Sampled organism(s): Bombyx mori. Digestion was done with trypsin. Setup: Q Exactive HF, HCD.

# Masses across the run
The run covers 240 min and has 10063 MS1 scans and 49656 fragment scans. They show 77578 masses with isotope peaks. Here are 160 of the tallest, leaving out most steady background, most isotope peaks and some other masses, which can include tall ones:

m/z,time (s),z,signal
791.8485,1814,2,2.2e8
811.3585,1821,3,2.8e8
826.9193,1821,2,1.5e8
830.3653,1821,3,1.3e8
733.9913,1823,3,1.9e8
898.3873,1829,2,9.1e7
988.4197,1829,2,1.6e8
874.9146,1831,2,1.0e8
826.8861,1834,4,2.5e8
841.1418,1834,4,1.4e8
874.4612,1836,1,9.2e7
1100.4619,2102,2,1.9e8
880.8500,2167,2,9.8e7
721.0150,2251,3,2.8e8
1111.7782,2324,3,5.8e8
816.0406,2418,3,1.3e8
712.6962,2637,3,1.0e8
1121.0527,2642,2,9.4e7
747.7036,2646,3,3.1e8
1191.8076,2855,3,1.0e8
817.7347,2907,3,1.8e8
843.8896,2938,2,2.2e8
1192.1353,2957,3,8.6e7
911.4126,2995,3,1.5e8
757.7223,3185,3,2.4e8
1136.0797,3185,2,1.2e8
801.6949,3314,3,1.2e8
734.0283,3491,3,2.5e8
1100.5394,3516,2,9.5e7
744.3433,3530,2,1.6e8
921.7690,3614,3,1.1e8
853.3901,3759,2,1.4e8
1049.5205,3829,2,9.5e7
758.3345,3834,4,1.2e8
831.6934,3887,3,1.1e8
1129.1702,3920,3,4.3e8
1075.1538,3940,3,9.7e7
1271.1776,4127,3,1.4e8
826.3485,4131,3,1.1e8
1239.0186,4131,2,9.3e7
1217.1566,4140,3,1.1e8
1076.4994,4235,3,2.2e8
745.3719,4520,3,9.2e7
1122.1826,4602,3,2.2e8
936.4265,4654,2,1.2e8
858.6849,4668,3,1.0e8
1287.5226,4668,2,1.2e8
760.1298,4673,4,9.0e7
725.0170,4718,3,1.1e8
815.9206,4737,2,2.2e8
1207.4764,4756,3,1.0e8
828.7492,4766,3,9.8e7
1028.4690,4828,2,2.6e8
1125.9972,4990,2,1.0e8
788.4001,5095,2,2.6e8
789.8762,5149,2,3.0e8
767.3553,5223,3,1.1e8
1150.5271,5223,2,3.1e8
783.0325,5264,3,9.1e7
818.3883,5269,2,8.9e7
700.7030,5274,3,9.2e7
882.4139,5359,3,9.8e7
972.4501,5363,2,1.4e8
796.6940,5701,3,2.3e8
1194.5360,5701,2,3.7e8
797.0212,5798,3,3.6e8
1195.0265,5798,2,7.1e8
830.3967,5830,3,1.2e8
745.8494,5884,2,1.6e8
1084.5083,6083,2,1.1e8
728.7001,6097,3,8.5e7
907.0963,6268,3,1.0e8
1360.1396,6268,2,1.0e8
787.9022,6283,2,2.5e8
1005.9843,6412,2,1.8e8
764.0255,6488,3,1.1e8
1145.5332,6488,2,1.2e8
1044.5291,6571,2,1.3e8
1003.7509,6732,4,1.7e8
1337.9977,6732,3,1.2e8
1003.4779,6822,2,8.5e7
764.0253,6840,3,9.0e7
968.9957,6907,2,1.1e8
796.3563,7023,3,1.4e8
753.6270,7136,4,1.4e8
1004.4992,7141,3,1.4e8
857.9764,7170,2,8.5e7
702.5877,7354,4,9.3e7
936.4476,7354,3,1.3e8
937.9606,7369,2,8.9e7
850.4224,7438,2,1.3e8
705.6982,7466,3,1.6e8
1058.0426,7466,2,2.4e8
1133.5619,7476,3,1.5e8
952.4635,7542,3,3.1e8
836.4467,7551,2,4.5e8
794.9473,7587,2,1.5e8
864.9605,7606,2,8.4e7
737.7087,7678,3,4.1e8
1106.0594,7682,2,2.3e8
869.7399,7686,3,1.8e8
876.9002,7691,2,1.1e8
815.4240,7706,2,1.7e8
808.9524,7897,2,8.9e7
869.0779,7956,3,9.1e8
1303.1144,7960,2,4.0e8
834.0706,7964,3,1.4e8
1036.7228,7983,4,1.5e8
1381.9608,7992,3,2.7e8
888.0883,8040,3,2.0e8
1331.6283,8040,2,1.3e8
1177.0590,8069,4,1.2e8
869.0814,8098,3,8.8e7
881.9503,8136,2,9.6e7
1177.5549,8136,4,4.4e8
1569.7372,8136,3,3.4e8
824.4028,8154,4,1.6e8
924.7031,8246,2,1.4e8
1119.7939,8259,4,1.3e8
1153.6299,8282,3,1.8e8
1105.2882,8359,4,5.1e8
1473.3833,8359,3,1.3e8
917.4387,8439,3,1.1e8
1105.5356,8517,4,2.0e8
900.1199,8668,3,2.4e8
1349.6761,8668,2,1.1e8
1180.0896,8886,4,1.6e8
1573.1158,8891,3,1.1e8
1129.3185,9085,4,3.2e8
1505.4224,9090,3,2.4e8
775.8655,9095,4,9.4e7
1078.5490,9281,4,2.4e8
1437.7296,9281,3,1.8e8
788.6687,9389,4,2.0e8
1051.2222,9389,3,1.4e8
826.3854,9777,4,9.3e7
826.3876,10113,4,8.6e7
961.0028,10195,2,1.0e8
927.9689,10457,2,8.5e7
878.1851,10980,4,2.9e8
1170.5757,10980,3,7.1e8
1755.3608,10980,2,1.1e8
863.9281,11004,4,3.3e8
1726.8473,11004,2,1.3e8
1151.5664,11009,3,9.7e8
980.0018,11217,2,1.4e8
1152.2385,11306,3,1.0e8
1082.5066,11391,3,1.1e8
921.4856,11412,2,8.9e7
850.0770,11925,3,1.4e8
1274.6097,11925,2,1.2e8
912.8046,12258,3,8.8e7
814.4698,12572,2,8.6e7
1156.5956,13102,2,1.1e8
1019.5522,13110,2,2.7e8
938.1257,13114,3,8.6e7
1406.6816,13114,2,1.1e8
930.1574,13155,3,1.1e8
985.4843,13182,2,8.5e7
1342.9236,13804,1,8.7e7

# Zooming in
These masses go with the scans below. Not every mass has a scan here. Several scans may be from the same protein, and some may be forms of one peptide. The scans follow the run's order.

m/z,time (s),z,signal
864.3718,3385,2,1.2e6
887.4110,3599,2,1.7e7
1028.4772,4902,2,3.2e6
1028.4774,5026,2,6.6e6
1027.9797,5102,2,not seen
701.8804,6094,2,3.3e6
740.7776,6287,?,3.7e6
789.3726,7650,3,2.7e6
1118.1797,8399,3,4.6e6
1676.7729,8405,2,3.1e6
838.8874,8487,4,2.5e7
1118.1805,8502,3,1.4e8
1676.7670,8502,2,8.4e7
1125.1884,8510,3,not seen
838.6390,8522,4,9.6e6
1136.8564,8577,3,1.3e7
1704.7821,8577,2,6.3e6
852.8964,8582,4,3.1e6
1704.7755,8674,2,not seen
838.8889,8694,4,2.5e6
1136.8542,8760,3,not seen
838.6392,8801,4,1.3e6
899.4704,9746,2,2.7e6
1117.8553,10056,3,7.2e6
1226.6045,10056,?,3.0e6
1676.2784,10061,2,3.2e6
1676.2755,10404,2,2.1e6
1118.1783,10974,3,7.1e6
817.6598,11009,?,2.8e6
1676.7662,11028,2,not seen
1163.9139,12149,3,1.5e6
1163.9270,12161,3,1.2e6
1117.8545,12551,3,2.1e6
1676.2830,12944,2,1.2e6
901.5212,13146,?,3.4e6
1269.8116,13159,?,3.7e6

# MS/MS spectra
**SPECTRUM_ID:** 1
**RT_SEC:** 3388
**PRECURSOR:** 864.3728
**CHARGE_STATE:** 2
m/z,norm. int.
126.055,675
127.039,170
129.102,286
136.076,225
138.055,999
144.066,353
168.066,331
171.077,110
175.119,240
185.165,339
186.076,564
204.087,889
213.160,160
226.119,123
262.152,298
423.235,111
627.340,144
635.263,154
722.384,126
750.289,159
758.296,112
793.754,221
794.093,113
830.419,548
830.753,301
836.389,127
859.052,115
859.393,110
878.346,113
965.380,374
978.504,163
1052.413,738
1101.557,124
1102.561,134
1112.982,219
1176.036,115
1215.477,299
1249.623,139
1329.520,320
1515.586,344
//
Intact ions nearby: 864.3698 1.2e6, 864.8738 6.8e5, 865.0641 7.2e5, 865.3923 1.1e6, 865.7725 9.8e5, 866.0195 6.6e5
Peptide: VLGENYSSQDEEDSR [0.99]
Protein: 116 kDa U5 small nuclear ribonucleoprotein component (A0A8R1WP07)
Ions assigned: 136.076 is Imm-Y, 175.119 is y1, 185.165 is a2, 213.160 is b2, 262.152 is y2, 635.263 is y5, 750.289 is y6, 758.296 is y13++, 878.346 is y7, 965.380 is y8, 1052.413 is y9, 1215.477 is y10, 1329.520 is y11, 1515.586 is y13

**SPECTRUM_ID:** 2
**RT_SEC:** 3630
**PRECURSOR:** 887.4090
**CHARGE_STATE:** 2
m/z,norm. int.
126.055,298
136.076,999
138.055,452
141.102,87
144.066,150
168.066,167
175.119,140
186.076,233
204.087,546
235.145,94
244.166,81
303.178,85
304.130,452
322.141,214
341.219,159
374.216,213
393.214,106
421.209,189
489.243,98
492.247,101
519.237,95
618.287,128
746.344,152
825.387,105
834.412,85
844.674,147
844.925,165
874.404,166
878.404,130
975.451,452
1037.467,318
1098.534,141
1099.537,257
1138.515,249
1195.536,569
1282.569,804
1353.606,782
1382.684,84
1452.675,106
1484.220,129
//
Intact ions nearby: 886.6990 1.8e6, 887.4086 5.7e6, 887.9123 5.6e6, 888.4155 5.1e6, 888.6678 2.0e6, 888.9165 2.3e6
Peptide: ASYVASGYTQQEDAGAR [0.99]
Protein: Triokinase/FMN cyclase (A0A8R2R1K1)
Ions assigned: 136.076 is Imm-Y, 175.119 is y1, 303.178 is y3, 304.130 is b3-H2O, 322.141 is b3, 374.216 is y4, 393.214 is a4, 421.209 is b4, 489.243 is y5, 492.247 is b5, 618.287 is y6, 746.344 is y7, 874.404 is y8, 878.404 is precursor-H2O++, 975.451 is y9, 1138.515 is y10, 1195.536 is y11, 1282.569 is y12, 1353.606 is y13, 1452.675 is y14

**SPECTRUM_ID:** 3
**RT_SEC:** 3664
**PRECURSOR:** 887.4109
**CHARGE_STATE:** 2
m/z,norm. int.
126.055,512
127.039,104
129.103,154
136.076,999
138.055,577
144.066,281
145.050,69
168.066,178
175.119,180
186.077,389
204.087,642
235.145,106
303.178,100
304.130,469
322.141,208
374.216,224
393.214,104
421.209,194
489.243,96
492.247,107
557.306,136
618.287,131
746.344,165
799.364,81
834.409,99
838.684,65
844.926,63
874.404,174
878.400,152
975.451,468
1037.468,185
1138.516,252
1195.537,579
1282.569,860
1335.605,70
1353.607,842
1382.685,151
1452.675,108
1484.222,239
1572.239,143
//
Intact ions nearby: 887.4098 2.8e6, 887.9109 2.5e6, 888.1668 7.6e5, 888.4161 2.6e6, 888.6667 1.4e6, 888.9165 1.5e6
The same precursor as scan 2. Shared peaks include scan 2's y7, y8, y9, y10, y11, y12, y13 and y14.
Peptide: ASYVASGYTQQEDAGAR [0.99]
Protein: Triokinase/FMN cyclase (A0A8R2R1K1)
Ions assigned: 136.076 is Imm-Y, 175.119 is y1, 303.178 is y3, 304.130 is b3-H2O, 322.141 is b3, 374.216 is y4, 393.214 is a4, 421.209 is b4, 489.243 is y5, 492.247 is b5, 618.287 is y6, 746.344 is y7, 799.364 is b8, 874.404 is y8, 878.400 is precursor-H2O++, 975.451 is y9, 1138.516 is y10, 1195.537 is y11, 1282.569 is y12, 1335.605 is y13-H2O, 1353.607 is y13, 1452.675 is y14

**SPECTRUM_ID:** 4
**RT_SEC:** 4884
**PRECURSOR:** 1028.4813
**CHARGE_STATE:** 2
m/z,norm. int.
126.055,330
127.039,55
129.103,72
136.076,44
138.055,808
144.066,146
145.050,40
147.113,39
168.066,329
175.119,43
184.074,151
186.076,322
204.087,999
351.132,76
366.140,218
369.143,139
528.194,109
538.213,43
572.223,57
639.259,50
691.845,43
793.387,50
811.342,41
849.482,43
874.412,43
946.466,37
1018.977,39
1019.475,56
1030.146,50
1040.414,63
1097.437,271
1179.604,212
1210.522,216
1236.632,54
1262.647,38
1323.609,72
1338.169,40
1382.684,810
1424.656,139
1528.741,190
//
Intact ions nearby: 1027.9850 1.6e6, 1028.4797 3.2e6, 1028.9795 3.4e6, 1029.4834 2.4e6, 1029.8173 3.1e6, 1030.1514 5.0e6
Peptide: ATSN(deam)GTVTIIGGGDTATC(cam)C(cam)AK [0.70]; alternatively ATSNGTVTIIGGGDTATC(cam)C(cam)AK via the M+1 peak [0.20]
Protein: Phosphoglycerate kinase (A0A8R2AUN3)
Ions assigned for the first candidate: 129.103 is y1-H2O, 147.113 is y1, 538.213 is y4, 639.259 is y5, 811.342 is y7, 1019.475 is precursor-H2O++, 1040.414 is y10, 1097.437 is y11, 1210.522 is y12, 1323.609 is y13, 1424.656 is y14

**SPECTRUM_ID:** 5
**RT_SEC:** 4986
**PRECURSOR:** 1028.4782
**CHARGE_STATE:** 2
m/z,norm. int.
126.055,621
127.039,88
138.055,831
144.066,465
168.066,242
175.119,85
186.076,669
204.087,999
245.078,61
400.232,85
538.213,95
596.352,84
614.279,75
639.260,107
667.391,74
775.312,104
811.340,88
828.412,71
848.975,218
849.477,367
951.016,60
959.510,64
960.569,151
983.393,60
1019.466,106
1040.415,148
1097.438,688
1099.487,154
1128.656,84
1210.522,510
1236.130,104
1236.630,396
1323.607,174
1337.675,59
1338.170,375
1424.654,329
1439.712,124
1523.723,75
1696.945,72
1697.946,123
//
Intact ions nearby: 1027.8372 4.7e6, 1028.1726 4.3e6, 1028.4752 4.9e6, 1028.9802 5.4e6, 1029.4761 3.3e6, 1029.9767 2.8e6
Peptide: ATSN(deam)GTVTIIGGGDTATC(cam)C(cam)AK [0.90]
Protein: Phosphoglycerate kinase (A0A8R2AUN3)
Ions assigned: 538.213 is y4, 614.279 is b7-H2O, 639.260 is y5, 811.340 is y7, 828.412 is b9-H2O, 959.510 is b10, 983.393 is y9, 1019.466 is precursor-H2O++, 1040.415 is y10, 1097.438 is y11, 1210.522 is y12, 1323.607 is y13, 1424.654 is y14, 1523.723 is y15

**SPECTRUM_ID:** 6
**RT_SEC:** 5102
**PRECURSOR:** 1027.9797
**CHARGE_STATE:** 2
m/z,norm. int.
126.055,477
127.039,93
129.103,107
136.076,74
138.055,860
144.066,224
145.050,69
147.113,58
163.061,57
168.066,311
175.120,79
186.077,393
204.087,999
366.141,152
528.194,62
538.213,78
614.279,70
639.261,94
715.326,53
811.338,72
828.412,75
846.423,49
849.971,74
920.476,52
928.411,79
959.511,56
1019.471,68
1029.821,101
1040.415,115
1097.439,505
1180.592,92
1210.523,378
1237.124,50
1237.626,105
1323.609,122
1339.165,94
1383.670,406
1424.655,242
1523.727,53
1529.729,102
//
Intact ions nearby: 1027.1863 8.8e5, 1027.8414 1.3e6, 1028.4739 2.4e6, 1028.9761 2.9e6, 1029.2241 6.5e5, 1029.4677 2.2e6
Relative to scan 5, the neutral mass is about 1.00 Da lighter. The peaks in common include scan 5's y4, y5, y10, y11, y12, y13, y14 and y15.
Peptide: ATSNGTVTIIGGGDTATC(cam)C(cam)AK [0.99]
Protein: Phosphoglycerate kinase (A0A8R2AUN3)
Ions assigned: 129.103 is y1-H2O, 147.113 is y1, 538.213 is y4, 614.279 is b7-NH3, 639.261 is y5, 715.326 is b8-NH3, 828.412 is b9-NH3, 1019.471 is precursor-NH3++, 1040.415 is y10, 1097.439 is y11, 1210.523 is y12, 1323.609 is y13, 1424.655 is y14, 1523.727 is y15

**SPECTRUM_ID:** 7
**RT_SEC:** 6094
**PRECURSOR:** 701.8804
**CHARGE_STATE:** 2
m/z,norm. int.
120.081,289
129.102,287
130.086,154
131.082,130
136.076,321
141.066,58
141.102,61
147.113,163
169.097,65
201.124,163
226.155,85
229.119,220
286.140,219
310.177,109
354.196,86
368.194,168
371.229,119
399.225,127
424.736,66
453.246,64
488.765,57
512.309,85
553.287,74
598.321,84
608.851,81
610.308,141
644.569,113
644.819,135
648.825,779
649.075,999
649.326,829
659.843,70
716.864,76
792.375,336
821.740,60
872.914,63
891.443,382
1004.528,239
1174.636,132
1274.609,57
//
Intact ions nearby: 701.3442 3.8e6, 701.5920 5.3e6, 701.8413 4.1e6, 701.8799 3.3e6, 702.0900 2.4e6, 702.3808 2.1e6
Peptide: VEGLIVGEDVASSK [0.90]
Protein: Triokinase/FMN cyclase (A0A8R2R1K1)
Ions assigned: 129.102 is y1-H2O, 130.086 is y1-NH3, 147.113 is y1, 201.124 is a2, 229.119 is b2, 286.140 is b3, 371.229 is a4, 399.225 is b4, 512.309 is b5, 792.375 is y8, 891.443 is y9, 1004.528 is y10, 1174.636 is y12

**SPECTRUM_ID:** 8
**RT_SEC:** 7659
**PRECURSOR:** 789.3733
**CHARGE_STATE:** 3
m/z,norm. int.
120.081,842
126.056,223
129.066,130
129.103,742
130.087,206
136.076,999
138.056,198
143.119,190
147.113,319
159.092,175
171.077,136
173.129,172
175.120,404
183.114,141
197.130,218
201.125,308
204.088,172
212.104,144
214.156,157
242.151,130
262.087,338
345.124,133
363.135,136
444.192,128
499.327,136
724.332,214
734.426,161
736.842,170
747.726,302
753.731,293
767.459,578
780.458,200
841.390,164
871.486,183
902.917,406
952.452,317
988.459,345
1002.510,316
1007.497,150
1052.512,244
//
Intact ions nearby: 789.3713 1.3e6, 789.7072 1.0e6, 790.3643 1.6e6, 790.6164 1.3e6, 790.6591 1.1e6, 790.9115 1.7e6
Peptide: TC(cam)TVVSAEEDC(cam)ELHTFTPLR via the M+1 peak [0.90]
Protein: 116 kDa U5 small nuclear ribonucleoprotein component (A0A8R1WP07)
Ions assigned: 120.081 is Imm-F, 175.120 is y1, 262.087 is b2, 345.124 is b3-H2O, 363.135 is b3, 444.192 is b4-H2O, 734.426 is y6, 871.486 is y7, 902.917 is y15++, 952.452 is y16++, 1052.512 is y18++

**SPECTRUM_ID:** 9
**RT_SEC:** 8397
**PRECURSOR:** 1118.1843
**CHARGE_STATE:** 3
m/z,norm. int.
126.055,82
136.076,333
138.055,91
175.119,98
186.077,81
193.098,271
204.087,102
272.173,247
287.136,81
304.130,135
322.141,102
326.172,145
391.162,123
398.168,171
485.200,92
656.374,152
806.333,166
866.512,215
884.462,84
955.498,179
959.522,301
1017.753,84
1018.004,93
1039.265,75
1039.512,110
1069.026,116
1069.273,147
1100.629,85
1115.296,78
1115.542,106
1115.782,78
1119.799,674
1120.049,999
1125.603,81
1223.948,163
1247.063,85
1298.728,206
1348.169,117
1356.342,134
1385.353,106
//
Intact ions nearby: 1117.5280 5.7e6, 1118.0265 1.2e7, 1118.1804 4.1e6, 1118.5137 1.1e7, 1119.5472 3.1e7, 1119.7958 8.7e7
Peptide: FGNEINPDGSYTYFYETNN(deam)GIAAQEQGVPR [0.30]; alternatively FGNEINPDGSYTYFYETNNGIAAQEQGVPR via the M+1 peak [0.15]; alternatively FGNEIN(deam)PDGSYTYFYETNNGIAAQEQGVPR [0.05]; alternatively FGN(deam)EINPDGSYTYFYETNNGIAAQEQGVPR [0.05]
Protein: Larval cuticle protein LCP-22 (LCP22, O02388), if the peptide is right
Ions assigned for the first candidate: 136.076 is Imm-Y, 175.119 is y1, 272.173 is y2, 884.462 is y8, 955.498 is y9, 1125.603 is y11

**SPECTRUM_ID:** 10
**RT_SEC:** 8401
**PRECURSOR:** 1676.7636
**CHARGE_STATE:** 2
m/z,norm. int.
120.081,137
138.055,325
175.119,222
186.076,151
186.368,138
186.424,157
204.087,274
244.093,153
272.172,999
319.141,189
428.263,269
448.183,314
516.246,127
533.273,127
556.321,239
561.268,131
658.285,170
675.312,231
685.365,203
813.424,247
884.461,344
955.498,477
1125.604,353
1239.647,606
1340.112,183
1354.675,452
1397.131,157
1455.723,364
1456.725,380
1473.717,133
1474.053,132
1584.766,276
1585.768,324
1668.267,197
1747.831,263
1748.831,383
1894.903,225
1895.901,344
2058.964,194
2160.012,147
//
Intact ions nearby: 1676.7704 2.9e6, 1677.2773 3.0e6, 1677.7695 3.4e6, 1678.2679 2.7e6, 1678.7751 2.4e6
Peptide: FGNEINPDGSYTYFYETN(deam)NGIAAQEQGVPR [0.80]; alternatively FGNEINPDGSYTYFYETNN(deam)GIAAQEQGVPR [0.15]
Protein: Larval cuticle protein LCP-22 (LCP22, O02388)
Ions assigned for the first candidate: 120.081 is Imm-F, 175.119 is y1, 244.093 is NE internal, 272.172 is y2, 319.141 is b3, 428.263 is y4, 448.183 is b4, 533.273 is a5, 556.321 is y5, 561.268 is b5, 658.285 is b6-NH3, 675.312 is b6, 685.365 is y6, 813.424 is y7, 884.461 is y8, 955.498 is y9, 1125.604 is y11, 1239.647 is y12, 1354.675 is y13, 1455.723 is y14, 1456.725 is y14 isotope, 1584.766 is y15, 1585.768 is y15 isotope, 1747.831 is y16, 1748.831 is y16 isotope, 1894.903 is y17, 1895.901 is y17 isotope

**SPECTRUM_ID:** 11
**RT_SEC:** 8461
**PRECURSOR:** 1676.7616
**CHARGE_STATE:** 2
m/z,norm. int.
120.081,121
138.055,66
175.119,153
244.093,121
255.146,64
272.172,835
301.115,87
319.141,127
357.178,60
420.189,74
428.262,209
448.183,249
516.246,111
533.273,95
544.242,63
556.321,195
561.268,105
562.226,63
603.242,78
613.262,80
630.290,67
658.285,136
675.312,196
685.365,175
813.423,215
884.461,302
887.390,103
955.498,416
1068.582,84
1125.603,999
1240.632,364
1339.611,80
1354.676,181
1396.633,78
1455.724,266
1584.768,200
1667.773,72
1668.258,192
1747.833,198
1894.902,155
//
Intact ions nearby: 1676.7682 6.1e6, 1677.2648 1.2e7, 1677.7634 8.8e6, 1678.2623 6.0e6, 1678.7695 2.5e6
Peptide: FGNEINPDGSYTYFYETNN(deam)GIAAQEQGVPR [0.99]
Protein: Larval cuticle protein LCP-22 (LCP22, O02388)
Ions assigned: 120.081 is Imm-F, 175.119 is y1, 244.093 is NE internal, 255.146 is y2-NH3, 272.172 is y2, 301.115 is GNE internal, 319.141 is b3, 357.178 is NEI internal, 420.189 is a4, 428.262 is y4, 448.183 is b4, 533.273 is a5, 544.242 is b5-NH3, 556.321 is y5, 561.268 is b5, 658.285 is b6-NH3, 675.312 is b6, 685.365 is y6, 813.423 is y7, 884.461 is y8, 887.390 is b8, 955.498 is y9, 1068.582 is y10, 1125.603 is y11, 1240.632 is y12, 1339.611 is y24++, 1354.676 is y13, 1396.633 is y25++, 1455.724 is y14, 1584.768 is y15, 1668.258 is precursor-NH3++, 1747.833 is y16, 1894.902 is y17

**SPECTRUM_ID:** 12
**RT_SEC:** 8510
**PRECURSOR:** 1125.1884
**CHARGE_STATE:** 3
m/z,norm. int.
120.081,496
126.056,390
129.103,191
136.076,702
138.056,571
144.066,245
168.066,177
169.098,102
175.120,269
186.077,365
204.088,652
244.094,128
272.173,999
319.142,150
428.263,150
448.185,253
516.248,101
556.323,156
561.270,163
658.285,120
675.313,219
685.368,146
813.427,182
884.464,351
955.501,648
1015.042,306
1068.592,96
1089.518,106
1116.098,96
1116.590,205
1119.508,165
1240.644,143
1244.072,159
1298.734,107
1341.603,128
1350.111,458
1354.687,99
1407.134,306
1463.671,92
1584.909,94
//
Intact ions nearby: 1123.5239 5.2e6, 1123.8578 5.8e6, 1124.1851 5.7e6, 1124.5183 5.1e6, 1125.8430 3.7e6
Peptide: FGNEINPDGSYTYFYETNNGIAAQEQGVPR with a sodium ion in place of a proton (+21.982 Da) (unlocalised) [0.40]
Protein: Larval cuticle protein LCP-22 (LCP22, O02388), if the peptide is right
Ions assigned: 120.081 is Imm-F, 136.076 is Imm-Y, 175.120 is y1, 244.094 is NE internal, 272.173 is y2, 319.142 is b3, 428.263 is y4, 448.185 is b4, 556.323 is y5, 561.270 is b5, 658.285 is b6-NH3, 675.313 is b6, 685.368 is y6, 813.427 is y7, 884.464 is y8, 955.501 is y9, 1068.592 is y10, 1119.508 is precursor-NH3+++, 1244.072 is y22++, 1341.603 is y24-NH3++, 1350.111 is y24++, 1407.134 is y25++, 1463.671 is y26++

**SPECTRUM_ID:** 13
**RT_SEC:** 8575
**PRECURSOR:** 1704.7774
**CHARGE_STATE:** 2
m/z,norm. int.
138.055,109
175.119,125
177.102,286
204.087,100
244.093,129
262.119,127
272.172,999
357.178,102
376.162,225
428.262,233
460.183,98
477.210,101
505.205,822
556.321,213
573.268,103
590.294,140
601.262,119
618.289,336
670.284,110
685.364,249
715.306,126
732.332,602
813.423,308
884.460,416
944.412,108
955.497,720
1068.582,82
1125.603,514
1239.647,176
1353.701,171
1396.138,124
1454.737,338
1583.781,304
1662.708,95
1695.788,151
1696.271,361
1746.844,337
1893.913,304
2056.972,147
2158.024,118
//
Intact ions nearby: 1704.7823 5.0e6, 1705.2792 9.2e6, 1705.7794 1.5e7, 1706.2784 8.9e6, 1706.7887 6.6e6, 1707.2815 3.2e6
Relative to scan 11, this peptide measures about 56.03 Da heavier. Shared peaks include that scan's y4, y5, y6, y7, y8, y9, y10 and y11.
Peptide: (cam)-FGNEINPDGSYTYFYETNNGIAAQEQGVPR [0.70]
Protein: Larval cuticle protein LCP-22 (LCP22, O02388), if the peptide is right
Ions assigned: 175.119 is y1, 177.102 is a1, 244.093 is NE internal, 262.119 is b2, 272.172 is y2, 357.178 is NEI internal, 376.162 is b3, 428.262 is y4, 477.210 is a4, 505.205 is b4, 556.321 is y5, 590.294 is a5, 601.262 is b5-NH3, 618.289 is b5, 685.364 is y6, 715.306 is b6-NH3, 732.332 is b6, 813.423 is y7, 884.460 is y8, 944.412 is b8, 955.497 is y9, 1068.582 is y10, 1125.603 is y11, 1239.647 is y12, 1353.701 is y13, 1396.138 is y25++, 1454.737 is y14, 1583.781 is y15, 1662.708 is b14, 1696.271 is precursor-NH3++, 1746.844 is y16, 1893.913 is y17, 2056.972 is y18, 2158.024 is y19

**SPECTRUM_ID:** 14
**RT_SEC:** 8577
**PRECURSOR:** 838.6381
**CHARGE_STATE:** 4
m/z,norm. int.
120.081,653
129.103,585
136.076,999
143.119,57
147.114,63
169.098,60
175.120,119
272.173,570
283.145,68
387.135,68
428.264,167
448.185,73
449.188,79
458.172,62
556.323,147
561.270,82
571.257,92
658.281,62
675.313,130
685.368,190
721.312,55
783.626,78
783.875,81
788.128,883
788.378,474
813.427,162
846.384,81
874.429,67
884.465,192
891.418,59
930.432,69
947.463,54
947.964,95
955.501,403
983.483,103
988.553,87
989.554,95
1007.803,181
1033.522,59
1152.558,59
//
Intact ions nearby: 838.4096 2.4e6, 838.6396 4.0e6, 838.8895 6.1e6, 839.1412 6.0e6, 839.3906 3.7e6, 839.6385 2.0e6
Against scan 11, the neutral mass is about 0.99 Da lighter. Shared peaks include scan 11's y1, y2, y4, y5, y6, y7, y8 and y9.
Peptide: FGNEINPDGSYTYFYETNNGIAAQEQGVPR [0.90]
Protein: Larval cuticle protein LCP-22 (LCP22, O02388)
Ions assigned: 120.081 is Imm-F, 136.076 is Imm-Y, 175.120 is y1, 272.173 is y2, 428.264 is y4, 448.185 is b4, 556.323 is y5, 561.270 is b5, 658.281 is b6-NH3, 675.313 is b6, 685.368 is y6, 813.427 is y7, 884.465 is y8, 947.463 is y17++, 947.964 is y17++ isotope, 955.501 is y9

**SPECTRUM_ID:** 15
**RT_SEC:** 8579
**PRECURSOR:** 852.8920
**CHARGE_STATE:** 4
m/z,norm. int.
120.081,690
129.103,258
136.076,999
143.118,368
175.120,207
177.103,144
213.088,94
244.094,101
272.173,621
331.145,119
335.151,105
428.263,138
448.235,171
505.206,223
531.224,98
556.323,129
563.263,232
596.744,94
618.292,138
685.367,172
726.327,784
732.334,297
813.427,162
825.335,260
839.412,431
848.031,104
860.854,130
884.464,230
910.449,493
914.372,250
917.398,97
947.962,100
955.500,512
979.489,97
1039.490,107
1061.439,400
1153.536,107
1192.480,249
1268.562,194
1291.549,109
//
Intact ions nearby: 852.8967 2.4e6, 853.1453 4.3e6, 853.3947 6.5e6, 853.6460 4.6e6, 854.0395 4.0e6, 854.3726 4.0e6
Peptide: (cam)-FGNEINPDGSYTYFYETNNGIAAQEQGVPR [0.35]
Protein: Larval cuticle protein LCP-22 (LCP22, O02388), if the peptide is right
Ions assigned: 120.081 is Imm-F, 136.076 is Imm-Y, 175.120 is y1, 177.103 is a1, 213.088 is PD internal, 244.094 is NE internal, 272.173 is y2, 428.263 is y4, 505.206 is b4, 556.323 is y5, 618.292 is b5, 685.367 is y6, 732.334 is b6, 813.427 is y7, 884.464 is y8, 955.500 is y9

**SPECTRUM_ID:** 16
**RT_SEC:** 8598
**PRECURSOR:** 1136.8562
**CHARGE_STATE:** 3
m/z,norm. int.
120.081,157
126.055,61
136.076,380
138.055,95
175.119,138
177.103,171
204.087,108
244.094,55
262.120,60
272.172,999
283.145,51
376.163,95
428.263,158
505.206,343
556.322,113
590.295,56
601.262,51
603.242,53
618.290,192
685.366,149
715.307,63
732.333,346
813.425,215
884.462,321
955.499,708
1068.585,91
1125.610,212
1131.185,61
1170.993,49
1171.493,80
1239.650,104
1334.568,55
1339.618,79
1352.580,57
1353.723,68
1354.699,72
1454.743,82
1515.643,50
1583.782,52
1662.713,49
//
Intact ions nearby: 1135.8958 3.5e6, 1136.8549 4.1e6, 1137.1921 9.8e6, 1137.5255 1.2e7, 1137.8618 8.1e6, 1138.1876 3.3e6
Relative to scan 14, the neutral mass is about 57.02 Da heavier. The peaks in common include scan 14's y1, y2, y4, y5, y6, y7, y8 and y9. Shifted by that mass: that scan's b4 to 505.206, b5 to 618.290, b6 to 732.333.
Peptide: (cam)-FGNEINPDGSYTYFYETNNGIAAQEQGVPR [0.65]
Protein: Larval cuticle protein LCP-22 (LCP22, O02388), if the peptide is right
Ions assigned: 120.081 is Imm-F, 136.076 is Imm-Y, 175.119 is y1, 177.103 is a1, 244.094 is NE internal, 262.120 is b2, 272.172 is y2, 376.163 is b3, 428.263 is y4, 505.206 is b4, 556.322 is y5, 590.295 is a5, 601.262 is b5-NH3, 618.290 is b5, 685.366 is y6, 715.307 is b6-NH3, 732.333 is b6, 813.425 is y7, 884.462 is y8, 955.499 is y9, 1068.585 is y10, 1125.610 is y11, 1131.185 is precursor-NH3+++, 1239.650 is y12, 1334.568 is b12-H2O, 1352.580 is b12, 1454.743 is y14, 1515.643 is b13, 1583.782 is y15, 1662.713 is b14

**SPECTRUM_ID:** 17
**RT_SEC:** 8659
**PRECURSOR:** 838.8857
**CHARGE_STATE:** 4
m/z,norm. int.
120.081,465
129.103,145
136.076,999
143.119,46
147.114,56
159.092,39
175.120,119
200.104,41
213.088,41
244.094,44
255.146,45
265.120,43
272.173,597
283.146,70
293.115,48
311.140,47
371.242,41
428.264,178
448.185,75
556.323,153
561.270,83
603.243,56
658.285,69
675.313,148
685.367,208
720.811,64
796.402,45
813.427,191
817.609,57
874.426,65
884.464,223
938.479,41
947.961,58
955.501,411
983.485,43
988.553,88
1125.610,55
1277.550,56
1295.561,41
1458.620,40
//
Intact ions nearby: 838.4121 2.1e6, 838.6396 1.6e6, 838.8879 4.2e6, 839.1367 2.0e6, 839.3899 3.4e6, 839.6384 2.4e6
Same neutral mass as scan 11, in a different charge state, but 3 min later. Recurring here: that scan's y2, y4, y5, y6, y7, y8, y9 and y11.
Peptide: FGNEINPDGSYTYFYETNN(deam)GIAAQEQGVPR [0.80]; alternatively FGNEINPDGSYTYFYETN(deam)NGIAAQEQGVPR [0.10]
Protein: Larval cuticle protein LCP-22 (LCP22, O02388)
Ions assigned for the first candidate: 120.081 is Imm-F, 136.076 is Imm-Y, 175.120 is y1, 200.104 is AQ internal, 213.088 is PD internal, 244.094 is NE internal, 255.146 is y2-NH3, 265.120 is YT internal, 272.173 is y2, 283.146 is YF-CO internal, 293.115 is YE internal, 311.140 is YF internal, 371.242 is y3, 428.264 is y4, 448.185 is b4, 556.323 is y5, 561.270 is b5, 658.285 is b6-NH3, 675.313 is b6, 685.367 is y6, 796.402 is y7-NH3, 813.427 is y7, 874.426 is y16++, 884.464 is y8, 938.479 is y9-NH3, 947.961 is y17++, 955.501 is y9, 1125.610 is y11, 1277.550 is b12-H2O, 1295.561 is b12, 1458.620 is b13

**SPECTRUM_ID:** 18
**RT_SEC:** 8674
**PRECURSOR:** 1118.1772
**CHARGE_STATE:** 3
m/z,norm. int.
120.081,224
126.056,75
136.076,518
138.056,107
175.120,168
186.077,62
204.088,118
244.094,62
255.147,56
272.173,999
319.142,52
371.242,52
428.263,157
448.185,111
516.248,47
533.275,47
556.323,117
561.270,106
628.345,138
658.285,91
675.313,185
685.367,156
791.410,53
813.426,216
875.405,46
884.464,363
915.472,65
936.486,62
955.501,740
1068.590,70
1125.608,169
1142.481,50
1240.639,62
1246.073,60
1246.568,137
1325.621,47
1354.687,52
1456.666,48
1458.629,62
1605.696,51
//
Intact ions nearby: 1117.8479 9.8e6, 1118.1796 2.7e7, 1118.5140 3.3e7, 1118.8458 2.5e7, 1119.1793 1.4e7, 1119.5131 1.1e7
The same neutral mass as scan 11, in a different charge state, but 4 min later. Recurring here: scan 11's y6, y7, y8, y9, y10, y11, y12 and y13.
Peptide: FGNEINPDGSYTYFYETNN(deam)GIAAQEQGVPR [0.98]
Protein: Larval cuticle protein LCP-22 (LCP22, O02388)
Ions assigned: 120.081 is Imm-F, 136.076 is Imm-Y, 175.120 is y1, 244.094 is NE internal, 255.147 is y2-NH3, 272.173 is y2, 319.142 is b3, 371.242 is y3, 428.263 is y4, 448.185 is b4, 533.275 is a5, 556.323 is y5, 561.270 is b5, 658.285 is b6-NH3, 675.313 is b6, 685.367 is y6, 813.426 is y7, 884.464 is y8, 955.501 is y9, 1068.590 is y10, 1125.608 is y11, 1240.639 is y12, 1354.687 is y13, 1458.629 is b13, 1605.696 is b14

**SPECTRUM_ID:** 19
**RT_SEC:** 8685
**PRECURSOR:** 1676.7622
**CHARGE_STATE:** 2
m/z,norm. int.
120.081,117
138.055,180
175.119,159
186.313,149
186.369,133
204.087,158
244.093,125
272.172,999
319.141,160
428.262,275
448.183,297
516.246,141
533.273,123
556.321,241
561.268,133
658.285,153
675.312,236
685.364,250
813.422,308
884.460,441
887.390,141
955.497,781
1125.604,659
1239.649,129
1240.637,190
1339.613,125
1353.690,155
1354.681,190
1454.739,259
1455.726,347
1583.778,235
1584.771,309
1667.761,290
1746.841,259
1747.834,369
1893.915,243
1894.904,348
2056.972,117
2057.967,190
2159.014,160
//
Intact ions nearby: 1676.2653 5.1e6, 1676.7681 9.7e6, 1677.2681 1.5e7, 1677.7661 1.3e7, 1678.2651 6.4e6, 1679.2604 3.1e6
Same neutral mass as scan 18, at another charge and at about the same time. Shared peaks include that scan's y5, y6, y7, y8, y9, y11, y12 and y13.
Peptide: FGNEINPDGSYTYFYETNN(deam)GIAAQEQGVPR [0.65]; alternatively FGNEINPDGSYTYFYETN(deam)NGIAAQEQGVPR [0.05]
Protein: Larval cuticle protein LCP-22 (LCP22, O02388), if the peptide is right
Ions assigned for the first candidate: 120.081 is Imm-F, 175.119 is y1, 244.093 is NE internal, 272.172 is y2, 319.141 is b3, 428.262 is y4, 448.183 is b4, 533.273 is a5, 556.321 is y5, 561.268 is b5, 658.285 is b6-NH3, 675.312 is b6, 685.364 is y6, 813.422 is y7, 884.460 is y8, 887.390 is b8, 955.497 is y9, 1125.604 is y11, 1240.637 is y12, 1339.613 is y24++, 1354.681 is y13, 1455.726 is y14, 1584.771 is y15, 1667.761 is precursor-H2O++, 1747.834 is y16, 1894.904 is y17, 2057.967 is y18, 2159.014 is y19

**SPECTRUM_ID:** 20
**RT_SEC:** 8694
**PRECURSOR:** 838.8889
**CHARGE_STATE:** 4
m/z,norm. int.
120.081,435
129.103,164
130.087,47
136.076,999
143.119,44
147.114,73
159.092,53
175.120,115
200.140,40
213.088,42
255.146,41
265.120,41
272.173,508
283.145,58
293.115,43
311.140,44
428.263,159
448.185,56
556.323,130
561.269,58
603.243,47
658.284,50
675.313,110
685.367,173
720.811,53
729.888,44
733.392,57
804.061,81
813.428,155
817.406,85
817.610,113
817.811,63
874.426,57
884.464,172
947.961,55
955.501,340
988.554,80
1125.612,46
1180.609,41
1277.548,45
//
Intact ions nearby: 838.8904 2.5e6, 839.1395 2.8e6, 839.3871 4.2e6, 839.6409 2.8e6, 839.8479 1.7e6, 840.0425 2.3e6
Same neutral mass as scan 18, at another charge and at about the same time. The peaks in common include scan 18's y2, y4, y5, y6, y7, y8, y9 and y11.
Peptide: FGNEINPDGSYTYFYETNN(deam)GIAAQEQGVPR [0.70]; alternatively FGNEINPDGSYTYFYETN(deam)NGIAAQEQGVPR [0.10]
Protein: Larval cuticle protein LCP-22 (LCP22, O02388), if the peptide is right
Ions assigned for the first candidate: 120.081 is Imm-F, 136.076 is Imm-Y, 175.120 is y1, 213.088 is PD internal, 255.146 is y2-NH3, 265.120 is YT internal, 272.173 is y2, 283.145 is YF-CO internal, 293.115 is YE internal, 311.140 is YF internal, 428.263 is y4, 448.185 is b4, 556.323 is y5, 561.269 is b5, 658.284 is b6-NH3, 675.313 is b6, 685.367 is y6, 813.428 is y7, 874.426 is y16++, 884.464 is y8, 947.961 is y17++, 955.501 is y9, 1125.612 is y11, 1277.548 is b12-H2O

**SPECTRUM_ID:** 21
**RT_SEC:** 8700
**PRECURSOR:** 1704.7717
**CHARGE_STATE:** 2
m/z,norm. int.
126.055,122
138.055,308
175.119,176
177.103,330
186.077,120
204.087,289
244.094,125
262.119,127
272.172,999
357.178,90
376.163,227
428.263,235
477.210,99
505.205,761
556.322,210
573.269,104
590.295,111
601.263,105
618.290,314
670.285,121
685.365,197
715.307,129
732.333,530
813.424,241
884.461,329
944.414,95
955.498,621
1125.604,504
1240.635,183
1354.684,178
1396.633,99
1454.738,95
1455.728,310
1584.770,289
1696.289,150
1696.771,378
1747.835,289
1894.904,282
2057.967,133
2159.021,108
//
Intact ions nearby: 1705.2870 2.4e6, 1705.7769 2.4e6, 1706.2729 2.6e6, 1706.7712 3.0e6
Compared with scan 14, this peptide measures about 57.01 Da heavier. Shared peaks include scan 14's y1, y2, y4, y5, y6, y7, y8 and y9. Shifted by that mass: scan 14's b5 to 618.290, b6 to 732.333.
Peptide: (cam)-FGNEINPDGSYTYFYETNNGIAAQEQGVPR [0.75]
Protein: Larval cuticle protein LCP-22 (LCP22, O02388), if the peptide is right
Ions assigned: 175.119 is y1, 177.103 is a1, 244.094 is NE internal, 262.119 is b2, 272.172 is y2, 357.178 is NEI internal, 376.163 is b3, 428.263 is y4, 477.210 is a4, 505.205 is b4, 556.322 is y5, 590.295 is a5, 601.263 is b5-NH3, 618.290 is b5, 685.365 is y6, 715.307 is b6-NH3, 732.333 is b6, 813.424 is y7, 884.461 is y8, 944.414 is b8, 955.498 is y9, 1125.604 is y11, 1454.738 is y14

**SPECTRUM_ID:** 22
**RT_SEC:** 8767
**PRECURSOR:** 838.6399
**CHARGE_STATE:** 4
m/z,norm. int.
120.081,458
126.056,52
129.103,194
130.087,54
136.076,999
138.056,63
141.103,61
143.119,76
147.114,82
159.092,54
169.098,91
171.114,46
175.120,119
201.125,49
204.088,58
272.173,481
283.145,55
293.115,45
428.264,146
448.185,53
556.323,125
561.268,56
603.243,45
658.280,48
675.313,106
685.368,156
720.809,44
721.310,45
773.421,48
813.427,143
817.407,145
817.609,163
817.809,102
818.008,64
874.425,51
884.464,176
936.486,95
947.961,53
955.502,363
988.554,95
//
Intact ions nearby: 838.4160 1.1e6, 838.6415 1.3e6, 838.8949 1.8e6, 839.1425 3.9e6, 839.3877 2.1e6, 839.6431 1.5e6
The same precursor as scan 14, but 3 min later. The peaks in common include that scan's y1, y2, y4, y5, y6, y7, y8 and y9.
Peptide: FGNEINPDGSYTYFYETNNGIAAQEQGVPR [0.90]
Protein: Larval cuticle protein LCP-22 (LCP22, O02388)
Ions assigned: 120.081 is Imm-F, 136.076 is Imm-Y, 143.119 is GI-CO internal, 171.114 is GI internal, 175.120 is y1, 272.173 is y2, 293.115 is YE internal, 428.264 is y4, 448.185 is b4, 556.323 is y5, 561.268 is b5, 658.280 is b6-NH3, 675.313 is b6, 685.368 is y6, 813.427 is y7, 884.464 is y8, 955.502 is y9

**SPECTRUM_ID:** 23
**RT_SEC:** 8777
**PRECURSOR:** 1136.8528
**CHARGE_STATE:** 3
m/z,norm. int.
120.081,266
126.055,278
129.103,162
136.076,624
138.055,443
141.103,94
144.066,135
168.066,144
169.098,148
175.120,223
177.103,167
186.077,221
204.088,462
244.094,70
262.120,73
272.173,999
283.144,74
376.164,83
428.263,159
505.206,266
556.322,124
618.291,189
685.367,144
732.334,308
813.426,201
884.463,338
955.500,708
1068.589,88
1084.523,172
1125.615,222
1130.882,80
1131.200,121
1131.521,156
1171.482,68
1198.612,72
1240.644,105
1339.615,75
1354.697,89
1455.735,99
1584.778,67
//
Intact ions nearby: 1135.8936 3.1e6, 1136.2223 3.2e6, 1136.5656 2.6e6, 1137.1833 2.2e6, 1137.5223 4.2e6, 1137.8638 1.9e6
Compared with scan 22, this peptide measures about 57.01 Da heavier. The peaks in common include that scan's y1, y2, y4, y5, y6, y7, y8 and y9. Shifted by that mass: that scan's b6 to 732.334.
Peptide: (cam)-FGNEINPDGSYTYFYETNNGIAAQEQGVPR [0.70]
Protein: Larval cuticle protein LCP-22 (LCP22, O02388), if the peptide is right
Ions assigned: 120.081 is Imm-F, 136.076 is Imm-Y, 175.120 is y1, 177.103 is a1, 244.094 is NE internal, 262.120 is b2, 272.173 is y2, 376.164 is b3, 428.263 is y4, 505.206 is b4, 556.322 is y5, 618.291 is b5, 685.367 is y6, 732.334 is b6, 813.426 is y7, 884.463 is y8, 955.500 is y9, 1068.589 is y10, 1125.615 is y11

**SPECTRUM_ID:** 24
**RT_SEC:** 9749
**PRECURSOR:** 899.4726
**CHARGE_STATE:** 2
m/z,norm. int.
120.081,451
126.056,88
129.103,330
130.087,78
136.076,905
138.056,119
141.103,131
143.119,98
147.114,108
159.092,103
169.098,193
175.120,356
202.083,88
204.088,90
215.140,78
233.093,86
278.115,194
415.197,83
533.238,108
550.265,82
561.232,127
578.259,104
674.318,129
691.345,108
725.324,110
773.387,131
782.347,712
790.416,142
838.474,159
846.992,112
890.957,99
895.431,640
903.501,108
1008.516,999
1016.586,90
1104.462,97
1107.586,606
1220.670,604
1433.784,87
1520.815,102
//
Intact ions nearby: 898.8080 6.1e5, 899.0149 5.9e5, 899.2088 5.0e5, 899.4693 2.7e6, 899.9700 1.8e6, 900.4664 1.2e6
Peptide: YNSGGVLVIIGNYTGDR [0.99]
Protein: Triokinase/FMN cyclase (A0A8R2R1K1)
Ions assigned: 136.076 is Imm-Y, 175.120 is y1, 202.083 is NS internal, 278.115 is b2, 550.265 is a6, 561.232 is b6-NH3, 578.259 is b6, 674.318 is b7-NH3, 691.345 is b7, 725.324 is y6, 773.387 is b8-NH3, 782.347 is y7, 790.416 is b8, 890.957 is precursor-NH3++, 895.431 is y8, 903.501 is b9, 1008.516 is y9, 1016.586 is b10, 1107.586 is y10, 1220.670 is y11, 1433.784 is y14, 1520.815 is y15

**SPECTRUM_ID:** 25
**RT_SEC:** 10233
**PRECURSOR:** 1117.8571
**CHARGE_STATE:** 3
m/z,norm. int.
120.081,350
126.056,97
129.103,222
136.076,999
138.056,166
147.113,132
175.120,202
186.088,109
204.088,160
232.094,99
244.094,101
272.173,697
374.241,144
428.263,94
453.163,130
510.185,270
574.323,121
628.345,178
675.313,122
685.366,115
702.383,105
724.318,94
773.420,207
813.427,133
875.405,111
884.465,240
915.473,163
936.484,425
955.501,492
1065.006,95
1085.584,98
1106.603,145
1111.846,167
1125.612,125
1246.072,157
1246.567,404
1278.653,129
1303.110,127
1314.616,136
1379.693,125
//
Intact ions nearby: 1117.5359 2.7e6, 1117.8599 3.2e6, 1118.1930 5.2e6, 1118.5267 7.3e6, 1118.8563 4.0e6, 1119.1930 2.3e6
The same neutral mass as scan 22, at another charge, but 24 min later. Shared peaks include that scan's b6, y1, y2, y4, y6, y7, y8 and y9.
Peptide: FGNEINPDGSYTYFYETNNGIAAQEQGVPR [0.90]
Protein: Larval cuticle protein LCP-22 (LCP22, O02388)
Ions assigned: 120.081 is Imm-F, 136.076 is Imm-Y, 175.120 is y1, 186.088 is QG internal, 244.094 is NE internal, 272.173 is y2, 428.263 is y4, 675.313 is b6, 685.366 is y6, 813.427 is y7, 884.465 is y8, 955.501 is y9, 1111.846 is precursor-H2O+++, 1125.612 is y11

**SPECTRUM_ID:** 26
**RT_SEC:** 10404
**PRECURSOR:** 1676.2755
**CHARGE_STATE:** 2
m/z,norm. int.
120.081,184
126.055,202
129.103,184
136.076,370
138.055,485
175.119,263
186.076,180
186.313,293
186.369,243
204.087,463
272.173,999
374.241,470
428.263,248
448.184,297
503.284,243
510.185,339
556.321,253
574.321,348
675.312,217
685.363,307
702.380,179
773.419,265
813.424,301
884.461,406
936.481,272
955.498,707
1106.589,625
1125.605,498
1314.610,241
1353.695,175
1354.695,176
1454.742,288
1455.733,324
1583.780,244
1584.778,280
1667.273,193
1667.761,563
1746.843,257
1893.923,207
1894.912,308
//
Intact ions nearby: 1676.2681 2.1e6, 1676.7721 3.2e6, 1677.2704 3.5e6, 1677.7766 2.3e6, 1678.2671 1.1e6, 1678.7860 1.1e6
The same neutral mass as scan 22, in a different charge state, but 27 min later. The peaks in common include scan 22's y1, y2, y4, y5, y6, y7, y8 and y9.
Peptide: FGNEINPDGSYTYFYETNNGIAAQEQGVPR [0.99]
Protein: Larval cuticle protein LCP-22 (LCP22, O02388)
Ions assigned: 120.081 is Imm-F, 136.076 is Imm-Y, 175.119 is y1, 272.173 is y2, 428.263 is y4, 448.184 is b4, 556.321 is y5, 675.312 is b6, 685.363 is y6, 813.424 is y7, 884.461 is y8, 955.498 is y9, 1125.605 is y11, 1353.695 is y13, 1354.695 is y13 isotope, 1454.742 is y14, 1583.780 is y15, 1584.778 is y15 isotope, 1667.273 is precursor-H2O++, 1667.761 is precursor-NH3++, 1746.843 is y16, 1893.923 is y17, 1894.912 is y17 isotope

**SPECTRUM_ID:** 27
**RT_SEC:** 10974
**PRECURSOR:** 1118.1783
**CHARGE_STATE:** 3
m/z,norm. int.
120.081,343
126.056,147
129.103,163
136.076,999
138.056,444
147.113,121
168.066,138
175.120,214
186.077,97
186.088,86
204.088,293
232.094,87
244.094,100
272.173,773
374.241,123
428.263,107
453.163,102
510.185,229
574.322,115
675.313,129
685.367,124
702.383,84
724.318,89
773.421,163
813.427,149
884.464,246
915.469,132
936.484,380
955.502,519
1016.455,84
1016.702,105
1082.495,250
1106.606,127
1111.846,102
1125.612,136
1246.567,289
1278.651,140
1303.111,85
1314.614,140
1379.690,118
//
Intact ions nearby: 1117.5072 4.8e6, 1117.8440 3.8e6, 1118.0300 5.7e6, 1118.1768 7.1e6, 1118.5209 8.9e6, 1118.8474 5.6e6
Same precursor as scan 18, but 38 min later. Recurring here: that scan's y1, y2, y4, y6, y7, y8, y9 and y11.
Peptide: FGNEINPDGSYTYFYETNN(deam)GIAAQEQGVPR [0.60]; alternatively FGNEINPDGSYTYFYETN(deam)NGIAAQEQGVPR [0.10]; alternatively FGNEINPDGSYTYFYETNNGIAAQEQGVPR via the M+1 peak [0.10]
Protein: Larval cuticle protein LCP-22 (LCP22, O02388), if the peptide is right
Ions assigned for the first candidate: 120.081 is Imm-F, 136.076 is Imm-Y, 175.120 is y1, 186.088 is QG internal, 244.094 is NE internal, 272.173 is y2, 428.263 is y4, 675.313 is b6, 685.367 is y6, 813.427 is y7, 884.464 is y8, 955.502 is y9, 1125.612 is y11

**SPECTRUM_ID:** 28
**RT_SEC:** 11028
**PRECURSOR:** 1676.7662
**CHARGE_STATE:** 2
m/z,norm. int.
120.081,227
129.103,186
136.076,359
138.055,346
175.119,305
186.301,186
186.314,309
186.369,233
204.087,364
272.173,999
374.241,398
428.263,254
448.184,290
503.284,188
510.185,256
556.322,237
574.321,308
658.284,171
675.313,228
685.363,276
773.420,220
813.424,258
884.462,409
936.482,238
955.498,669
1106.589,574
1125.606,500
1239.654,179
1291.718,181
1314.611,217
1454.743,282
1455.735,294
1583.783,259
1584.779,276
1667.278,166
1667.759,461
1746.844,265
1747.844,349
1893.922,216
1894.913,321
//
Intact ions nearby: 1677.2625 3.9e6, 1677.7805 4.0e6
Peptide: FGNEINPDGSYTYFYETNNGIAAQEQGVPR via the M+1 peak [0.70]
Protein: Larval cuticle protein LCP-22 (LCP22, O02388), if the peptide is right
Ions assigned: 120.081 is Imm-F, 136.076 is Imm-Y, 175.119 is y1, 272.173 is y2, 428.263 is y4, 448.184 is b4, 556.322 is y5, 658.284 is b6-NH3, 675.313 is b6, 685.363 is y6, 813.424 is y7, 884.462 is y8, 955.498 is y9, 1125.606 is y11, 1239.654 is y12, 1454.743 is y14, 1455.735 is y14 isotope, 1583.783 is y15, 1584.779 is y15 isotope, 1667.278 is precursor-H2O++, 1667.759 is precursor-NH3++, 1746.844 is y16, 1747.844 is y16 isotope, 1893.922 is y17, 1894.913 is y17 isotope

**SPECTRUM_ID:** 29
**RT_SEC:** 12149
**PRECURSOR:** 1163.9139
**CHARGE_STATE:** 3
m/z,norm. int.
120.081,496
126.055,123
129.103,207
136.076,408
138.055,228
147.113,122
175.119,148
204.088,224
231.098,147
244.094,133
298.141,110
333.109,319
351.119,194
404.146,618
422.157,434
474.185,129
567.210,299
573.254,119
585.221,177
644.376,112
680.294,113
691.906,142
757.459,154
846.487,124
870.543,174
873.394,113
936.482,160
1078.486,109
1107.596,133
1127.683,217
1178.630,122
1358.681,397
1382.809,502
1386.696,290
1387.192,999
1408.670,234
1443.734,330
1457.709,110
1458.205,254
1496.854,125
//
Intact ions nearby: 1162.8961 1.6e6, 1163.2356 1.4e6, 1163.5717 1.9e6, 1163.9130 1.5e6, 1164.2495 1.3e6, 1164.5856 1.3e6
Peptide: DVTFLNDC(cam)IGPEVETAC(cam)ANPSAGSIILLENLR via the M+1 peak [0.80]; alternatively DVTFLNDC(cam)IGPEVETAC(cam)AN(deam)PSAGSIILLENLR [0.05]; alternatively DVTFLN(deam)DC(cam)IGPEVETAC(cam)ANPSAGSIILLENLR [0.05]
Protein: Phosphoglycerate kinase (A0A8R2AUN3)
Ions assigned for the first candidate: 120.081 is Imm-F, 175.119 is y1, 298.141 is b3-H2O, 644.376 is y5, 691.906 is y13++, 757.459 is y6, 870.543 is y7, 1078.486 is b9, 1127.683 is y10, 1382.809 is y13, 1496.854 is y14

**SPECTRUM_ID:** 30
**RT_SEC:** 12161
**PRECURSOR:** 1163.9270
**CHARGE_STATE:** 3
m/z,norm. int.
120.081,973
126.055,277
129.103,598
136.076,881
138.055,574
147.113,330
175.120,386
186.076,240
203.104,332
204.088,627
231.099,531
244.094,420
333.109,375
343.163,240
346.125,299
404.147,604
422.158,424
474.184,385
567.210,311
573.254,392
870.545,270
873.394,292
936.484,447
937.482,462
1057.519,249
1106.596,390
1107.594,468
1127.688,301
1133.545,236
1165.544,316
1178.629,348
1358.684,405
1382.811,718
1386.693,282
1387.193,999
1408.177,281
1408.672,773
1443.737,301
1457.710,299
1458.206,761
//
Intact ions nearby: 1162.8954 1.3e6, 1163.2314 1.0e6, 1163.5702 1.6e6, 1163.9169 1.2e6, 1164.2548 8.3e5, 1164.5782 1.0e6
Peptide: DVTFLNDC(cam)IGPEVETAC(cam)ANPSAGSIILLENLR via the M+1 peak [0.30]; alternatively DVTFLN(deam)DC(cam)IGPEVETAC(cam)ANPSAGSIILLENLR [0.05]
Protein: Phosphoglycerate kinase (A0A8R2AUN3), if the peptide is right
Ions assigned for the first candidate: 120.081 is Imm-F, 175.120 is y1, 870.545 is y7, 1127.688 is y10, 1382.811 is y13

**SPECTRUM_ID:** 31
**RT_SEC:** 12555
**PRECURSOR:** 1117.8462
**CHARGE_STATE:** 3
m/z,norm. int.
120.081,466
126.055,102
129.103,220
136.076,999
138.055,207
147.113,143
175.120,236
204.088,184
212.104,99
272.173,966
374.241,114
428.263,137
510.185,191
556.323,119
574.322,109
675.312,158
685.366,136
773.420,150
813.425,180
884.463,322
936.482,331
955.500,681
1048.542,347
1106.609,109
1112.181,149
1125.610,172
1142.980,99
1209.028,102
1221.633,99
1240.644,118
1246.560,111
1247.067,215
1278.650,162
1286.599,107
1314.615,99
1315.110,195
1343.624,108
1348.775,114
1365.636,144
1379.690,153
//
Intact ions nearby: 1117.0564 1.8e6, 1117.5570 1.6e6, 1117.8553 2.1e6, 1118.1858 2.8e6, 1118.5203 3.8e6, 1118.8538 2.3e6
Same neutral mass as scan 14, at another charge, but 66 min later. The peaks in common include scan 14's y1, y2, y4, y5, y6, y7, y8 and y9.
Peptide: FGNEINPDGSYTYFYETNNGIAAQEQGVPR [0.90]
Protein: Larval cuticle protein LCP-22 (LCP22, O02388)
Ions assigned: 120.081 is Imm-F, 136.076 is Imm-Y, 175.120 is y1, 212.104 is NP internal, 272.173 is y2, 428.263 is y4, 556.323 is y5, 675.312 is b6, 685.366 is y6, 813.425 is y7, 884.463 is y8, 955.500 is y9, 1112.181 is precursor-NH3+++, 1125.610 is y11, 1221.633 is y12-H2O

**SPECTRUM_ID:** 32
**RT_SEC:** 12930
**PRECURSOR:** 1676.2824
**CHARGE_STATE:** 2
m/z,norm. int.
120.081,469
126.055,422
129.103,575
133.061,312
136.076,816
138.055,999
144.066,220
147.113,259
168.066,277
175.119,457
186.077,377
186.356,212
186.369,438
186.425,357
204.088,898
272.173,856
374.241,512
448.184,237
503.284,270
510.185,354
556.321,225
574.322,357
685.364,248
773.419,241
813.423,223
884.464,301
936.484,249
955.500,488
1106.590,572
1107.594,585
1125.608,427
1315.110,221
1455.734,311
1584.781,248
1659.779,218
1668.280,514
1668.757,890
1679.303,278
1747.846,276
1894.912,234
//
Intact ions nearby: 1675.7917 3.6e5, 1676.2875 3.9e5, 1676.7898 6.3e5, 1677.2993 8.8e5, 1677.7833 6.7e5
The same neutral mass as scan 25, in a different charge state, but 45 min later. Shared peaks include scan 25's y1, y2, y6, y7, y8, y9 and y11.
Peptide: FGNEINPDGSYTYFYETNNGIAAQEQGVPR [0.90]
Protein: Larval cuticle protein LCP-22 (LCP22, O02388)
Ions assigned: 120.081 is Imm-F, 136.076 is Imm-Y, 175.119 is y1, 272.173 is y2, 448.184 is b4, 556.321 is y5, 685.364 is y6, 813.423 is y7, 884.464 is y8, 955.500 is y9, 1107.594 is y11-H2O, 1125.608 is y11

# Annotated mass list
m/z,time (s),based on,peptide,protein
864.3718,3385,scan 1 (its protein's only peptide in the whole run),VLGENYSSQDEEDSR,116 kDa U5 small nuclear ribonucleoprotein component (A0A8R1WP07) (rests on one peptide)
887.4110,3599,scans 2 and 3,ASYVASGYTQQEDAGAR,Triokinase/FMN cyclase (A0A8R2R1K1)
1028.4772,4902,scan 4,ATSN(deam)GTVTIIGGGDTATC(cam)C(cam)AK (uncertain),Phosphoglycerate kinase (A0A8R2AUN3)
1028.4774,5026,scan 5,ATSN(deam)GTVTIIGGGDTATC(cam)C(cam)AK,Phosphoglycerate kinase (A0A8R2AUN3)
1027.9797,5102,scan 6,ATSNGTVTIIGGGDTATC(cam)C(cam)AK,Phosphoglycerate kinase (A0A8R2AUN3)
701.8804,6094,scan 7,VEGLIVGEDVASSK,Triokinase/FMN cyclase (A0A8R2R1K1)
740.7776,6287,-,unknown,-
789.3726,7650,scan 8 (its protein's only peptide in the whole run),TC(cam)TVVSAEEDC(cam)ELHTFTPLR via the M+1 peak,116 kDa U5 small nuclear ribonucleoprotein component (A0A8R1WP07) (rests on one peptide)
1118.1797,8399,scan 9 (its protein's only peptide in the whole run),FGNEINPDGSYTYFYETNN(deam)GIAAQEQGVPR (only a guess),"LCP22, if the peptide is right (rests on one peptide)"
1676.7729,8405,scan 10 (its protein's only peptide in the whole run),FGNEINPDGSYTYFYETN(deam)NGIAAQEQGVPR (site uncertain),LCP22 (rests on one peptide)
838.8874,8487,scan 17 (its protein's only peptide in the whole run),FGNEINPDGSYTYFYETNN(deam)GIAAQEQGVPR (site uncertain),LCP22 (rests on one peptide)
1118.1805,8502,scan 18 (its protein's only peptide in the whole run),FGNEINPDGSYTYFYETNN(deam)GIAAQEQGVPR,LCP22 (rests on one peptide)
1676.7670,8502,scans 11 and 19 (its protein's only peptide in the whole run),FGNEINPDGSYTYFYETNN(deam)GIAAQEQGVPR,LCP22 (rests on one peptide)
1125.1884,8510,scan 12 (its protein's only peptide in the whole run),FGNEINPDGSYTYFYETNNGIAAQEQGVPR with a sodium ion in place of a proton (+21.982 Da); the site is not settled (only a guess),"LCP22, if the peptide is right (rests on one peptide)"
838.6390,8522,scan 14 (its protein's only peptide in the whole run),FGNEINPDGSYTYFYETNNGIAAQEQGVPR,LCP22 (rests on one peptide)
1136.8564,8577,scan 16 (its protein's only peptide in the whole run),(cam)-FGNEINPDGSYTYFYETNNGIAAQEQGVPR (uncertain),"LCP22, if the peptide is right (rests on one peptide)"
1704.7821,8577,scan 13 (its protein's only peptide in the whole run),(cam)-FGNEINPDGSYTYFYETNNGIAAQEQGVPR (uncertain),"LCP22, if the peptide is right (rests on one peptide)"
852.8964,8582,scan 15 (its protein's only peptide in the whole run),(cam)-FGNEINPDGSYTYFYETNNGIAAQEQGVPR (only a guess),"LCP22, if the peptide is right (rests on one peptide)"
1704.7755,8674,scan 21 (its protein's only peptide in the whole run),(cam)-FGNEINPDGSYTYFYETNNGIAAQEQGVPR (uncertain),"LCP22, if the peptide is right (rests on one peptide)"
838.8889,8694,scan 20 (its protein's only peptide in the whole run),FGNEINPDGSYTYFYETNN(deam)GIAAQEQGVPR (uncertain),"LCP22, if the peptide is right (rests on one peptide)"
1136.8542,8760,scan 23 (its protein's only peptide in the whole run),(cam)-FGNEINPDGSYTYFYETNNGIAAQEQGVPR (uncertain),"LCP22, if the peptide is right (rests on one peptide)"
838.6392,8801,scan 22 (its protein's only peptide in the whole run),FGNEINPDGSYTYFYETNNGIAAQEQGVPR,LCP22 (rests on one peptide)
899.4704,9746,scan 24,YNSGGVLVIIGNYTGDR,Triokinase/FMN cyclase (A0A8R2R1K1)
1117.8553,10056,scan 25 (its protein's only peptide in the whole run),FGNEINPDGSYTYFYETNNGIAAQEQGVPR,LCP22 (rests on one peptide)
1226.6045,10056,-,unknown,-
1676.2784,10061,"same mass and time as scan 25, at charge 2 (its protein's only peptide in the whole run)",FGNEINPDGSYTYFYETNNGIAAQEQGVPR,LCP22 (rests on one peptide)
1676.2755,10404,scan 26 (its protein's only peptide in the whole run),FGNEINPDGSYTYFYETNNGIAAQEQGVPR,LCP22 (rests on one peptide)
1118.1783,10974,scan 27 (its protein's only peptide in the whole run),FGNEINPDGSYTYFYETNN(deam)GIAAQEQGVPR (uncertain),"LCP22, if the peptide is right (rests on one peptide)"
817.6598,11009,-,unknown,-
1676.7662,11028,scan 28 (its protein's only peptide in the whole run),FGNEINPDGSYTYFYETNNGIAAQEQGVPR via the M+1 peak (uncertain),"LCP22, if the peptide is right (rests on one peptide)"
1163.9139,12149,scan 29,DVTFLNDC(cam)IGPEVETAC(cam)ANPSAGSIILLENLR via the M+1 peak (uncertain),Phosphoglycerate kinase (A0A8R2AUN3)
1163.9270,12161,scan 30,DVTFLNDC(cam)IGPEVETAC(cam)ANPSAGSIILLENLR via the M+1 peak (only a guess),"Phosphoglycerate kinase (A0A8R2AUN3), if the peptide is right"
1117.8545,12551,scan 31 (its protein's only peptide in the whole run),FGNEINPDGSYTYFYETNNGIAAQEQGVPR,LCP22 (rests on one peptide)
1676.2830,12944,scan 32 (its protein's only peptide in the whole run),FGNEINPDGSYTYFYETNNGIAAQEQGVPR,LCP22 (rests on one peptide)
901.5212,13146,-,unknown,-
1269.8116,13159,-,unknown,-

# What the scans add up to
- Scans 1 and 8: 2 peptides of 116 kDa U5 small nuclear ribonucleoprotein component (A0A8R1WP07). These scans cover residues 516-530 and 569-588 of its 976 residues.
- Scans 2, 3, 7 and 24: 3 peptides of Triokinase/FMN cyclase (A0A8R2R1K1). These scans cover residues 103-119, 136-149 and 550-566 of its 583 residues.
- Scans 4, 5, 6 and 29: 2 peptides of Phosphoglycerate kinase (A0A8R2AUN3). These scans cover residues 90-121 and 360-380 of its 415 residues. Scan 30 may belong here too.